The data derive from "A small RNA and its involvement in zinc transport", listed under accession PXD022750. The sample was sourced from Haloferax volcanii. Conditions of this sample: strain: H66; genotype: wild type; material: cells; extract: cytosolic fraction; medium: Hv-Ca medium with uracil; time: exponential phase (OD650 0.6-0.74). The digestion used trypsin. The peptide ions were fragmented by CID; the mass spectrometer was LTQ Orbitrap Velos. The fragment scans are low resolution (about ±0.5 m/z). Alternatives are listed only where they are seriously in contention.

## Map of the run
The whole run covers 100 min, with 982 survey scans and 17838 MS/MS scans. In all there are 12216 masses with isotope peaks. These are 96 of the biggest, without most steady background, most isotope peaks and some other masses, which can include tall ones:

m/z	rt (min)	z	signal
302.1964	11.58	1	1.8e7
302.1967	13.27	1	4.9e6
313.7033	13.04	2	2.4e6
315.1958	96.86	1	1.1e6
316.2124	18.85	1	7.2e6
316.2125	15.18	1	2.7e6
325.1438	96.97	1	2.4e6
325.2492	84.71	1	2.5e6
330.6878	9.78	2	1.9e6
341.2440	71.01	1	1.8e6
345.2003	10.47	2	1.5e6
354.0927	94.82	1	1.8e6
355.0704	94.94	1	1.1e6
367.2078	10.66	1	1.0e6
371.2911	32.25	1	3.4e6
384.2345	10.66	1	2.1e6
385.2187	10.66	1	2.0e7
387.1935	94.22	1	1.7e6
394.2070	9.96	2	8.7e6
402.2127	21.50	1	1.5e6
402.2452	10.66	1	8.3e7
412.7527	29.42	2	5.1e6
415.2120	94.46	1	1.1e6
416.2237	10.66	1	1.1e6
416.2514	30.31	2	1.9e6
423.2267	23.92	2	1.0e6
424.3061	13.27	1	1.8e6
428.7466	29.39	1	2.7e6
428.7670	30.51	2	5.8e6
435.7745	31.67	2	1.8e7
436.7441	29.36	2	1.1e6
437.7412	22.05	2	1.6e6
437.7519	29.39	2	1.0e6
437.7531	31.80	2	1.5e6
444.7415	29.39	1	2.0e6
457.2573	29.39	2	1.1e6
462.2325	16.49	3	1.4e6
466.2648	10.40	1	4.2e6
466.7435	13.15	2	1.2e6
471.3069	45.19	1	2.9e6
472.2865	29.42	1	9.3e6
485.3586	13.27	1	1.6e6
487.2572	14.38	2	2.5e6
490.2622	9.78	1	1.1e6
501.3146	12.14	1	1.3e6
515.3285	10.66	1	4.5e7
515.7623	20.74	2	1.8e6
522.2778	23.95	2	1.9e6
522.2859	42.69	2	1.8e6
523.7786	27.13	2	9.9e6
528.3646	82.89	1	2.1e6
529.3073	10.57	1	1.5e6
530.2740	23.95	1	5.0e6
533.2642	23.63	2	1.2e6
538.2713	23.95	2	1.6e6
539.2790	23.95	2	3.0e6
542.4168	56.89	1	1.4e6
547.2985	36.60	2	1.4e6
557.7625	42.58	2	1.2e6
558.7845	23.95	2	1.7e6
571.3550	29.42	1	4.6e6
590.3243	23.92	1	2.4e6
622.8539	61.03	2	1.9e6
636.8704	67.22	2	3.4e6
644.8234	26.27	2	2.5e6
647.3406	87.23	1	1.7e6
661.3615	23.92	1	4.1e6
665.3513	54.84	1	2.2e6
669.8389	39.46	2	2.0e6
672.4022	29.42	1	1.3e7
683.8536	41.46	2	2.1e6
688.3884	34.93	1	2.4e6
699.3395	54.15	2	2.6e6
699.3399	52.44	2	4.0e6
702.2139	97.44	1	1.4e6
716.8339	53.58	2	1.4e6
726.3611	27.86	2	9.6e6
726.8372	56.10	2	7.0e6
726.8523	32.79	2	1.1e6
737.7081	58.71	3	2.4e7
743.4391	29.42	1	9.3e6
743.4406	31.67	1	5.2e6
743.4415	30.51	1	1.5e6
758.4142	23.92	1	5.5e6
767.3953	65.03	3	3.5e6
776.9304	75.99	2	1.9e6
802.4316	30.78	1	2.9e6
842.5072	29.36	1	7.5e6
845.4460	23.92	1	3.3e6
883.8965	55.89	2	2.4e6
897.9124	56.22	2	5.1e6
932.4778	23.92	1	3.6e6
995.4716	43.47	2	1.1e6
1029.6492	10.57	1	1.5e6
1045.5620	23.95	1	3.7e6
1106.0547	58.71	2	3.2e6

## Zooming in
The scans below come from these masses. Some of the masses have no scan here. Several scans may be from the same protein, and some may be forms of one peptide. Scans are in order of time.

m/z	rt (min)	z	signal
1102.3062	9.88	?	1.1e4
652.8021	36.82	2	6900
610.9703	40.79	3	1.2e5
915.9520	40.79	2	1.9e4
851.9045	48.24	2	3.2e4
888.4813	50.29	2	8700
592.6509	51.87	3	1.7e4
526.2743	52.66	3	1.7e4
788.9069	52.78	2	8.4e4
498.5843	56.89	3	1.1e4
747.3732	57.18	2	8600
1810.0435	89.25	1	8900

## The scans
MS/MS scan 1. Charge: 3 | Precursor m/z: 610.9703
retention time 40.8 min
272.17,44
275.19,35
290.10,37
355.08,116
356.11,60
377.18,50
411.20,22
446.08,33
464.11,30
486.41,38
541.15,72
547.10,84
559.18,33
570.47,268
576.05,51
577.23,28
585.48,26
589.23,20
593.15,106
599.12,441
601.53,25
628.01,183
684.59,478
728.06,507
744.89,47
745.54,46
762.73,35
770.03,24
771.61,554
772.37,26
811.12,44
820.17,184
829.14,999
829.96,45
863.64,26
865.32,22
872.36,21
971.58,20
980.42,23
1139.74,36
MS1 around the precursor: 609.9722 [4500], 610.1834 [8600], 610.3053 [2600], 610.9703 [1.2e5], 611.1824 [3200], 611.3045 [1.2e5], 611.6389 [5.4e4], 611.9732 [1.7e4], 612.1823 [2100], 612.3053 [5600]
Potential peptides: {"SSDSSIDPAPIELEDKK": "99%"}
Source protein: Glycine zipper family protein (JK351_18780, A0A8T5C5V1)
Peaks accounted for:
272.17,44 [b3-H2O]
275.19,35 [y2]
290.10,37 [b3]
355.08,116 [?]
356.11,60 [?]
377.18,50 [b4]
411.20,22 [?]
446.08,33 [b5-H2O]
464.11,30 [b5]
486.41,38 [y8++]
541.15,72 [?]
547.10,84 [y15-H2O+++]
559.18,33 [b6-H2O]
570.47,268 [y10++]
576.05,51 [?]
577.23,28 [?]
585.48,26 [?]
589.23,20 [?]
593.15,106 [?]
599.12,441 [?]
601.53,25 [?]
628.01,183 [y11++]
684.59,478 [y12++]
728.06,507 [y13++]
744.89,47 [?]
745.54,46 [?]
762.73,35 [?]
770.03,24 [b15-H2O++]
771.61,554 [y14++]
772.37,26 [?]
811.12,44 [?]
820.17,184 [y15-H2O++]
829.14,999 [y15++]
829.96,45 [?]
863.64,26 [?]
865.32,22 [?]
872.36,21 [y16++]
971.58,20 [y8]
980.42,23 [?]
1139.74,36 [y10]

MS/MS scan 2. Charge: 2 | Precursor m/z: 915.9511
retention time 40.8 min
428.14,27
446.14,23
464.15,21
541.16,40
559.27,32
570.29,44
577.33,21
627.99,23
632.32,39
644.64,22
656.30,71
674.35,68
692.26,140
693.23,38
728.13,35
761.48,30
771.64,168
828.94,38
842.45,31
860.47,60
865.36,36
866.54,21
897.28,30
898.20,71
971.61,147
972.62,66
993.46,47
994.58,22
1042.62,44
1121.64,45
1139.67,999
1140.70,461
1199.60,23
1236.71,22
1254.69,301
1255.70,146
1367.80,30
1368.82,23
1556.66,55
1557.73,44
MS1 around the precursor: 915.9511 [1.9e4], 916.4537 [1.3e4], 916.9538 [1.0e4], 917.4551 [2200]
Same neutral mass as scan 1, in a different charge state and at about the same time. The peaks in common include that scan's b5, y8, y10, y10++, y11++, y13++, y14++ and y15++.
Potential peptides: {"SSDSSIDPAPIELEDKK": "99%"}
Source protein: Glycine zipper family protein (JK351_18780, A0A8T5C5V1)
Peaks accounted for:
428.14,27 [?]
446.14,23 [b5-H2O]
464.15,21 [b5]
541.16,40 [?]
559.27,32 [b6-H2O]
570.29,44 [y10++]
577.33,21 [b6]
627.99,23 [y11++]
632.32,39 [y5]
644.64,22 [?]
656.30,71 [?]
674.35,68 [b7-H2O]
692.26,140 [b7]
693.23,38 [b7 isotope]
728.13,35 [y13++]
761.48,30 [y6]
771.64,168 [y14++]
828.94,38 [y15++]
842.45,31 [b9-H2O]
860.47,60 [b9]
865.36,36 [?]
866.54,21 [?]
897.28,30 [?]
898.20,71 [?]
971.61,147 [y8]
972.62,66 [y8 isotope]
993.46,47 [?]
994.58,22 [?]
1042.62,44 [y9]
1121.64,45 [y10-H2O]
1139.67,999 [y10]
1140.70,461 [y10 isotope]
1199.60,23 [b12]
1236.71,22 [y11-H2O]
1254.69,301 [y11]
1255.70,146 [y11 isotope]
1367.80,30 [y12]
1368.82,23 [y12 isotope]
1556.66,55 [b15]
1557.73,44 [b15 isotope]

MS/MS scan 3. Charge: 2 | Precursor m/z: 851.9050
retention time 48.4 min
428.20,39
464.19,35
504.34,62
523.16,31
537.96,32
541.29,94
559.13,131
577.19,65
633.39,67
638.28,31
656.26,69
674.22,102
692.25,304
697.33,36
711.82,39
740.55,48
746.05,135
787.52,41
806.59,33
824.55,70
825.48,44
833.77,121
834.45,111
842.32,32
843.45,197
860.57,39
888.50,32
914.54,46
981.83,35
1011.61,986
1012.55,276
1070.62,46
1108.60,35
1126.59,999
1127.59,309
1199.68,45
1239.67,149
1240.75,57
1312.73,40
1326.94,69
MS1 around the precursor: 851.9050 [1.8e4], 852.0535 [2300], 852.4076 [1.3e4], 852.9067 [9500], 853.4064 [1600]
Against scan 2, this peptide measures about 128.09 Da lighter. Recurring here: scan 2's b5, b6, b7 and b12. Moved by the same mass: that scan's y5 to 504.34 (y4 here), y6 to 633.39 (y5 here), y8 to 843.45 (y7 here), y9 to 914.54 (y8 here), y10 to 1011.61 (y9 here).
Potential peptides: {"SSDSSIDPAPIELEDK": "99%"}
Source protein: Glycine zipper family protein (JK351_18780, A0A8T5C5V1)
Peaks accounted for:
428.20,39 [?]
464.19,35 [b5]
504.34,62 [y4]
523.16,31 [?]
537.96,32 [?]
541.29,94 [?]
559.13,131 [?]
577.19,65 [b6]
633.39,67 [y5]
638.28,31 [?]
656.26,69 [?]
674.22,102 [b7-H2O]
692.25,304 [b7]
697.33,36 [?]
711.82,39 [?]
740.55,48 [?]
746.05,135 [?]
787.52,41 [?]
806.59,33 [?]
824.55,70 [?]
825.48,44 [?]
833.77,121 [?]
834.45,111 [?]
842.32,32 [b9-H2O]
843.45,197 [y7]
860.57,39 [?]
888.50,32 [?]
914.54,46 [y8]
981.83,35 [?]
1011.61,986 [y9]
1012.55,276 [y9 isotope]
1070.62,46 [b11]
1108.60,35 [y10-H2O]
1126.59,999 [y10]
1127.59,309 [y10 isotope]
1199.68,45 [b12]
1239.67,149 [y11]
1240.75,57 [y11 isotope]
1312.73,40 [b13]
1326.94,69 [?]

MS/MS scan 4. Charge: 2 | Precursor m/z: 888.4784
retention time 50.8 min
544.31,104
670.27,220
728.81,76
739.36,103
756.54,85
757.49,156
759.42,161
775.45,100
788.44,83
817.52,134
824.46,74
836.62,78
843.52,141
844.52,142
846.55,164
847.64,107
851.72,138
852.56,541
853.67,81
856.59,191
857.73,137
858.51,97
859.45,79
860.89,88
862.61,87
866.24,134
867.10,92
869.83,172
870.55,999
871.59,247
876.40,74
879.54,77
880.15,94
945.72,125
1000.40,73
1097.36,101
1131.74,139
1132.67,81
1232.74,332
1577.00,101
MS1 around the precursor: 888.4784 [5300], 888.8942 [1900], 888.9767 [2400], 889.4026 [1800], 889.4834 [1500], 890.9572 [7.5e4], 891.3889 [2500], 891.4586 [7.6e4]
Potential peptides: {"AKNTETGEVSELVATVK": "90%"}
Source protein: Glycine zipper family protein (JK351_18780, A0A8T5C5V1)
Peaks accounted for:
544.31,104 [b5]
670.27,220 [?]
728.81,76 [?]
739.36,103 [?]
756.54,85 [?]
757.49,156 [?]
759.42,161 [y7]
775.45,100 [?]
788.44,83 [?]
817.52,134 [?]
824.46,74 [?]
836.62,78 [?]
843.52,141 [?]
844.52,142 [?]
846.55,164 [y8]
847.64,107 [y8 isotope]
851.72,138 [?]
852.56,541 [y16++]
853.67,81 [?]
856.59,191 [?]
857.73,137 [?]
858.51,97 [?]
859.45,79 [?]
860.89,88 [?]
862.61,87 [?]
866.24,134 [?]
867.10,92 [?]
869.83,172 [?]
870.55,999 [?]
871.59,247 [?]
876.40,74 [?]
879.54,77 [precursor-H2O++]
880.15,94 [?]
945.72,125 [y9]
1000.40,73 [b10-NH3]
1097.36,101 [?]
1131.74,139 [y11]
1132.67,81 [y11 isotope]
1232.74,332 [y12]
1577.00,101 [y15]

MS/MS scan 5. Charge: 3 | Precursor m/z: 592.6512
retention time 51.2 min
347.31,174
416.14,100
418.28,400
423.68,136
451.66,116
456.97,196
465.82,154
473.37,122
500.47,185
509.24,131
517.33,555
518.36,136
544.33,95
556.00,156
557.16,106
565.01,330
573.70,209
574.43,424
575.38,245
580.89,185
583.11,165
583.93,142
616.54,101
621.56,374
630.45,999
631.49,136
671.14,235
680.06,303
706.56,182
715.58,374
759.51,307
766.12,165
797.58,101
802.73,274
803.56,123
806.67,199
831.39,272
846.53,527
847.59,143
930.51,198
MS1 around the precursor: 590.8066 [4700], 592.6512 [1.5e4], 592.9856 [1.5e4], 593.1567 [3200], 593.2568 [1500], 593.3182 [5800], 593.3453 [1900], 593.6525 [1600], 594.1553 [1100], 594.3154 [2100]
The same neutral mass as scan 4, in a different charge state and at about the same time. Recurring here: scan 4's b5, y7 and y8.
Potential peptides: {"AKNTETGEVSELVATVK": "99%"}
Source protein: Glycine zipper family protein (JK351_18780, A0A8T5C5V1)
Peaks accounted for:
347.31,174 [y3]
416.14,100 [b8++]
418.28,400 [y4]
423.68,136 [y8++]
451.66,116 [?]
456.97,196 [b9-H2O++]
465.82,154 [b9++]
473.37,122 [y9++]
500.47,185 [?]
509.24,131 [b10++]
517.33,555 [y5]
518.36,136 [y5 isotope]
544.33,95 [b5]
556.00,156 [?]
557.16,106 [?]
565.01,330 [b11-H2O++]
573.70,209 [b11++]
574.43,424 [?]
575.38,245 [?]
580.89,185 [?]
583.11,165 [?]
583.93,142 [?]
616.54,101 [?]
621.56,374 [b12-H2O++]
630.45,999 [y6]
631.49,136 [y6 isotope]
671.14,235 [?]
680.06,303 [b13++]
706.56,182 [b14-H2O++]
715.58,374 [b14++]
759.51,307 [y7]
766.12,165 [b15++]
797.58,101 [?]
802.73,274 [?]
803.56,123 [?]
806.67,199 [b16-H2O++]
831.39,272 [b8]
846.53,527 [y8]
847.59,143 [y8 isotope]
930.51,198 [b9]

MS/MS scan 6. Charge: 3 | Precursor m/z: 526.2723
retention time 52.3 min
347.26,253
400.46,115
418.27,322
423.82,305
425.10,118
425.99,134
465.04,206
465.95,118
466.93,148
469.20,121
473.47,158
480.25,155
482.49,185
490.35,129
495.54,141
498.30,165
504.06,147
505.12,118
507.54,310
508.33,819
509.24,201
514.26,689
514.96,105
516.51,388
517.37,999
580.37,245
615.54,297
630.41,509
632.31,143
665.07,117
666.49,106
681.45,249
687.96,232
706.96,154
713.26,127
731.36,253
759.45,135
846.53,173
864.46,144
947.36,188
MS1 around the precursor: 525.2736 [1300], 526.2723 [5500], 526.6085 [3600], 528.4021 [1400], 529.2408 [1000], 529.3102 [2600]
Against scan 5, this peptide measures about 199.14 Da lighter. Shared peaks include scan 5's y3, y4, y5, y6, y7, y8, y8++ and y9++. Shifted by that mass, divided by the ion's charge: that scan's b8 to 632.31 (b6 here), b9 to 731.36 (b7 here), b13++ to 580.37 (b11++ here), b15++ to 666.49 (b13++ here).
Potential peptides: {"NTETGEVSELVATVK": "99%"}
Source protein: Glycine zipper family protein (JK351_18780, A0A8T5C5V1)
Peaks accounted for:
347.26,253 [y3]
400.46,115 [?]
418.27,322 [y4]
423.82,305 [y8++]
425.10,118 [?]
425.99,134 [?]
465.04,206 [?]
465.95,118 [?]
466.93,148 [?]
469.20,121 [?]
473.47,158 [y9++]
480.25,155 [?]
482.49,185 [?]
490.35,129 [?]
495.54,141 [?]
498.30,165 [?]
504.06,147 [?]
505.12,118 [?]
507.54,310 [?]
508.33,819 [?]
509.24,201 [?]
514.26,689 [?]
514.96,105 [?]
516.51,388 [?]
517.37,999 [y5]
580.37,245 [b11++]
615.54,297 [?]
630.41,509 [y6]
632.31,143 [b6]
665.07,117 [?]
666.49,106 [b13++]
681.45,249 [y13++]
687.96,232 [?]
706.96,154 [b14-H2O++]
713.26,127 [?]
731.36,253 [b7]
759.45,135 [y7]
846.53,173 [y8]
864.46,144 [?]
947.36,188 [b9]

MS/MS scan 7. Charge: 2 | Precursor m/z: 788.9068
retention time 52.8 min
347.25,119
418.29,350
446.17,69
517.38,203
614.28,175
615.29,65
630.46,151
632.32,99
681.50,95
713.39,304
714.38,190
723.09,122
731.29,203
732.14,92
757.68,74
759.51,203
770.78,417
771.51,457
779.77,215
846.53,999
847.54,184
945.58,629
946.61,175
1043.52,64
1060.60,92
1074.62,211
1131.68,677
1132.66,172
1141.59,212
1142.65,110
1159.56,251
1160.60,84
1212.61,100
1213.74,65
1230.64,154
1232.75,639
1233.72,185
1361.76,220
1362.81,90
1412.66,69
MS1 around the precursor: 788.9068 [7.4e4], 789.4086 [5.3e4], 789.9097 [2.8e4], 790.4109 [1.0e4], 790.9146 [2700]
The same neutral mass as scan 6, in a different charge state. Recurring here: that scan's b7, y3, y4, y5, y6, y7, y8 and y13++.
Potential peptides: {"NTETGEVSELVATVK": "99%"}
Source protein: Glycine zipper family protein (JK351_18780, A0A8T5C5V1)
Peaks accounted for:
347.25,119 [y3]
418.29,350 [y4]
446.17,69 [b4]
517.38,203 [y5]
614.28,175 [b6-H2O]
615.29,65 [?]
630.46,151 [y6]
632.32,99 [b6]
681.50,95 [y13++]
713.39,304 [b7-H2O]
714.38,190 [?]
723.09,122 [y14-H2O++]
731.29,203 [b7]
732.14,92 [b7 isotope]
757.68,74 [?]
759.51,203 [y7]
770.78,417 [?]
771.51,457 [?]
779.77,215 [precursor-H2O++]
846.53,999 [y8]
847.54,184 [y8 isotope]
945.58,629 [y9]
946.61,175 [y9 isotope]
1043.52,64 [b10-NH3]
1060.60,92 [b10]
1074.62,211 [y10]
1131.68,677 [y11]
1132.66,172 [y11 isotope]
1141.59,212 [b11-H2O]
1142.65,110 [b11-H2O isotope]
1159.56,251 [b11]
1160.60,84 [b11 isotope]
1212.61,100 [b12-H2O]
1213.74,65 [?]
1230.64,154 [b12]
1232.75,639 [y12]
1233.72,185 [y12 isotope]
1361.76,220 [y13]
1362.81,90 [y13 isotope]
1412.66,69 [b14-H2O]

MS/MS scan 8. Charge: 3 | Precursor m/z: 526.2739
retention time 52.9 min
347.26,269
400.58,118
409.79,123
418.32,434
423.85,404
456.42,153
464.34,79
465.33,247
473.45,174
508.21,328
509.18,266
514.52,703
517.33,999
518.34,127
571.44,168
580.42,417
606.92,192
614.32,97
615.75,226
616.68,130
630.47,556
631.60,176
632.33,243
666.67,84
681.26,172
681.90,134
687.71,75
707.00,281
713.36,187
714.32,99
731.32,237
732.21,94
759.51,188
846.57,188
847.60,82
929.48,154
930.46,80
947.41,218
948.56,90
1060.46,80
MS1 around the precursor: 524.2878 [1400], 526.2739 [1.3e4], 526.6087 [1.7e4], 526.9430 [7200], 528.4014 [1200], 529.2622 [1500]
The same neutral mass as scan 7, in a different charge state and at about the same time. Shared peaks include that scan's b10, y3, y4, y5, y6, y7, y8 and y13++.
Potential peptides: {"NTETGEVSELVATVK": "99%"}
Source protein: Glycine zipper family protein (JK351_18780, A0A8T5C5V1)
Peaks accounted for:
347.26,269 [y3]
400.58,118 [?]
409.79,123 [b8++]
418.32,434 [y4]
423.85,404 [y8++]
456.42,153 [?]
464.34,79 [y9-H2O++]
465.33,247 [?]
473.45,174 [y9++]
508.21,328 [?]
509.18,266 [?]
514.52,703 [?]
517.33,999 [y5]
518.34,127 [y5 isotope]
571.44,168 [b11-H2O++]
580.42,417 [b11++]
606.92,192 [b12-H2O++]
614.32,97 [b6-H2O]
615.75,226 [b12++]
616.68,130 [?]
630.47,556 [y6]
631.60,176 [y6 isotope]
632.33,243 [b6]
666.67,84 [b13++]
681.26,172 [y13++]
681.90,134 [?]
687.71,75 [?]
707.00,281 [b14-H2O++]
713.36,187 [b7-H2O]
714.32,99 [b7-H2O isotope]
731.32,237 [b7]
732.21,94 [?]
759.51,188 [y7]
846.57,188 [y8]
847.60,82 [y8 isotope]
929.48,154 [?]
930.46,80 [?]
947.41,218 [b9]
948.56,90 [b9 isotope]
1060.46,80 [b10]

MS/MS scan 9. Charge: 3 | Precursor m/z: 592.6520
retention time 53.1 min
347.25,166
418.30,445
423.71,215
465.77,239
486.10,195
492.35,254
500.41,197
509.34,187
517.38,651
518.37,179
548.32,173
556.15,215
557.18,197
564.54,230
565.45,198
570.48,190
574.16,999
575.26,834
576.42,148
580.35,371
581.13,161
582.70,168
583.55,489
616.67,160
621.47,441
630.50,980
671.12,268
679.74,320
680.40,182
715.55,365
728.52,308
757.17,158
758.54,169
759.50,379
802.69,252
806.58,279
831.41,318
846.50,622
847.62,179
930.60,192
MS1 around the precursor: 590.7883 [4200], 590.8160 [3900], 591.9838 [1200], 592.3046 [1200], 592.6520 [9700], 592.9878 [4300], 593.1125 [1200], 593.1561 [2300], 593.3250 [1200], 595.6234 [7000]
The same precursor as scan 5, but 2 min later. The peaks in common include that scan's b14++, y3, y4, y5, y6, y7, y8 and y8++.
Potential peptides: {"AKNTETGEVSELVATVK": "99%"}
Source protein: Glycine zipper family protein (JK351_18780, A0A8T5C5V1)
Peaks accounted for:
347.25,166 [y3]
418.30,445 [y4]
423.71,215 [y8++]
465.77,239 [b9++]
486.10,195 [?]
492.35,254 [?]
500.41,197 [b10-H2O++ or y5-NH3]
509.34,187 [b10++]
517.38,651 [y5]
518.37,179 [y5 isotope]
548.32,173 [?]
556.15,215 [?]
557.18,197 [?]
564.54,230 [?]
565.45,198 [?]
570.48,190 [?]
574.16,999 [b11++]
575.26,834 [?]
576.42,148 [?]
580.35,371 [?]
581.13,161 [?]
582.70,168 [?]
583.55,489 [?]
616.67,160 [?]
621.47,441 [b12-H2O++]
630.50,980 [y6]
671.12,268 [b13-H2O++]
679.74,320 [b13++]
680.40,182 [?]
715.55,365 [b14++]
728.52,308 [?]
757.17,158 [?]
758.54,169 [?]
759.50,379 [y7]
802.69,252 [?]
806.58,279 [b16-H2O++]
831.41,318 [b8]
846.50,622 [y8]
847.62,179 [y8 isotope]
930.60,192 [b9]

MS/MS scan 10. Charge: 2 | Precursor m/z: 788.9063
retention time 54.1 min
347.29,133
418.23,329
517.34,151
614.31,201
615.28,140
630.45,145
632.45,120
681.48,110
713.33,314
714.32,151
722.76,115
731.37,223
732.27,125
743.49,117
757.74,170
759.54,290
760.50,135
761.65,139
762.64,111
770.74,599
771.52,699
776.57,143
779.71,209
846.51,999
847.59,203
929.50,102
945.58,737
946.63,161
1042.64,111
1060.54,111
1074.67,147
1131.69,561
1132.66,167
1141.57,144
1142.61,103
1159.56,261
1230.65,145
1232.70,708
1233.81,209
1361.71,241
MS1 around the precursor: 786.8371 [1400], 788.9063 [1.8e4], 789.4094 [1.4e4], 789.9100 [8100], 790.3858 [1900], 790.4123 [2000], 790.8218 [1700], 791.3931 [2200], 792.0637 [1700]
The same precursor as scan 7. Recurring here: that scan's y7, y8, y9, y10, y11, y12, y13 and y13++.
Potential peptides: {"NTETGEVSELVATVK": "99%"}
Source protein: Glycine zipper family protein (JK351_18780, A0A8T5C5V1)
Peaks accounted for:
347.29,133 [y3]
418.23,329 [y4]
517.34,151 [y5]
614.31,201 [b6-H2O]
615.28,140 [?]
630.45,145 [y6]
632.45,120 [?]
681.48,110 [y13++]
713.33,314 [b7-H2O]
714.32,151 [?]
722.76,115 [?]
731.37,223 [b7]
732.27,125 [b7 isotope]
743.49,117 [?]
757.74,170 [?]
759.54,290 [y7]
760.50,135 [y7 isotope]
761.65,139 [?]
762.64,111 [?]
770.74,599 [?]
771.52,699 [?]
776.57,143 [?]
779.71,209 [?]
846.51,999 [y8]
847.59,203 [y8 isotope]
929.50,102 [b9-H2O]
945.58,737 [y9]
946.63,161 [y9 isotope]
1042.64,111 [?]
1060.54,111 [b10]
1074.67,147 [y10]
1131.69,561 [y11]
1132.66,167 [y11 isotope]
1141.57,144 [b11-H2O]
1142.61,103 [b11-H2O isotope]
1159.56,261 [b11]
1230.65,145 [b12]
1232.70,708 [y12]
1233.81,209 [y12 isotope]
1361.71,241 [y13]

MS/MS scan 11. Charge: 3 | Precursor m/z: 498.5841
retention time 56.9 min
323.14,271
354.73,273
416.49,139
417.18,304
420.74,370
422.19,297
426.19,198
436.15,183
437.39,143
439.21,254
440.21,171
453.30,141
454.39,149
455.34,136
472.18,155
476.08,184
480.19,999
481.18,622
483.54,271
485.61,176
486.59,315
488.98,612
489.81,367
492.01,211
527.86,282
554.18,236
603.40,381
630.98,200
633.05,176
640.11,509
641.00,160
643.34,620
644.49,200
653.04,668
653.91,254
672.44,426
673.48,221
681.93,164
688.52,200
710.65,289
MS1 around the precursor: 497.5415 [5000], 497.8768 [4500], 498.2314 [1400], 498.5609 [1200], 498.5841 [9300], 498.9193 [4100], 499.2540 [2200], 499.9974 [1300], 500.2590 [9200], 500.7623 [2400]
Potential peptides: {"HAVIDDTVYSFAR": "90%"}
Source protein: Glycine zipper family protein (JK351_18780, A0A8T5C5V1)
Peaks accounted for:
323.14,271 [?]
354.73,273 [?]
416.49,139 [?]
417.18,304 [?]
420.74,370 [?]
422.19,297 [y7++]
426.19,198 [b8++]
436.15,183 [?]
437.39,143 [?]
439.21,254 [?]
440.21,171 [?]
453.30,141 [?]
454.39,149 [?]
455.34,136 [?]
472.18,155 [?]
476.08,184 [?]
480.19,999 [y4]
481.18,622 [?]
483.54,271 [?]
485.61,176 [?]
486.59,315 [?]
488.98,612 [?]
489.81,367 [?]
492.01,211 [?]
527.86,282 [?]
554.18,236 [?]
603.40,381 [?]
630.98,200 [?]
633.05,176 [?]
640.11,509 [?]
641.00,160 [?]
643.34,620 [y5]
644.49,200 [y5 isotope]
653.04,668 [?]
653.91,254 [?]
672.44,426 [?]
673.48,221 [?]
681.93,164 [?]
688.52,200 [?]
710.65,289 [?]

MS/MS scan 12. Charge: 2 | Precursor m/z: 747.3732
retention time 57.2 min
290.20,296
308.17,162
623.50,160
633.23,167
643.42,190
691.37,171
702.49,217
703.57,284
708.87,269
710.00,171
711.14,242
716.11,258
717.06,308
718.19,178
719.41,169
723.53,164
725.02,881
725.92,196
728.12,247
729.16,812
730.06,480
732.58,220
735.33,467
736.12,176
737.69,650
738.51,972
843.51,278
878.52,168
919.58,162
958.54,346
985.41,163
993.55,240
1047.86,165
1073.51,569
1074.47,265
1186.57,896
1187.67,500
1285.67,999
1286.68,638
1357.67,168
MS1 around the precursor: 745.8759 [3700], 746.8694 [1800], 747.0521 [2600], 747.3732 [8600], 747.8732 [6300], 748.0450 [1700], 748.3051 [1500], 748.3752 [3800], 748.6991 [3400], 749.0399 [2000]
Potential peptides: {"HAVIDDTVYSFAR": "99%"}
Source protein: Glycine zipper family protein (JK351_18780, A0A8T5C5V1)
Peaks accounted for:
290.20,296 [b3-H2O]
308.17,162 [b3]
623.50,160 [?]
633.23,167 [b6-H2O]
643.42,190 [y5]
691.37,171 [?]
702.49,217 [?]
703.57,284 [?]
708.87,269 [?]
710.00,171 [?]
711.14,242 [?]
716.11,258 [?]
717.06,308 [?]
718.19,178 [?]
719.41,169 [?]
723.53,164 [?]
725.02,881 [?]
725.92,196 [?]
728.12,247 [?]
729.16,812 [?]
730.06,480 [?]
732.58,220 [?]
735.33,467 [?]
736.12,176 [?]
737.69,650 [?]
738.51,972 [precursor-H2O++]
843.51,278 [y7]
878.52,168 [?]
919.58,162 [?]
958.54,346 [y8]
985.41,163 [?]
993.55,240 [?]
1047.86,165 [?]
1073.51,569 [y9]
1074.47,265 [y9 isotope]
1186.57,896 [y10]
1187.67,500 [y10 isotope]
1285.67,999 [y11]
1286.68,638 [y11 isotope]
1357.67,168 [?]

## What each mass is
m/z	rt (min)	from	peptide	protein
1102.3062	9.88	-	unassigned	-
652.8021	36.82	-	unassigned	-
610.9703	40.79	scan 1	SSDSSIDPAPIELEDKK	Glycine zipper family protein (A0A8T5C5V1)
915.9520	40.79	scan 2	SSDSSIDPAPIELEDKK	Glycine zipper family protein (A0A8T5C5V1)
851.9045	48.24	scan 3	SSDSSIDPAPIELEDK	Glycine zipper family protein (A0A8T5C5V1)
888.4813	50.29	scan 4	AKNTETGEVSELVATVK	Glycine zipper family protein (A0A8T5C5V1)
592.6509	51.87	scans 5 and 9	AKNTETGEVSELVATVK	Glycine zipper family protein (A0A8T5C5V1)
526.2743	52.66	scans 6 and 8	NTETGEVSELVATVK	Glycine zipper family protein (A0A8T5C5V1)
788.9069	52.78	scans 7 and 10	NTETGEVSELVATVK	Glycine zipper family protein (A0A8T5C5V1)
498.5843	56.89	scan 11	HAVIDDTVYSFAR	Glycine zipper family protein (A0A8T5C5V1)
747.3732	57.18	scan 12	HAVIDDTVYSFAR	Glycine zipper family protein (A0A8T5C5V1)
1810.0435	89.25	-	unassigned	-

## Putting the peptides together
- Scans 1, 2, 3, 4, 5, 6, 7, 8, 9, 10, 11 and 12: 5 peptides of Glycine zipper family protein (JK351_18780, A0A8T5C5V1). These scans cover residues 37-83 of its 292 residues.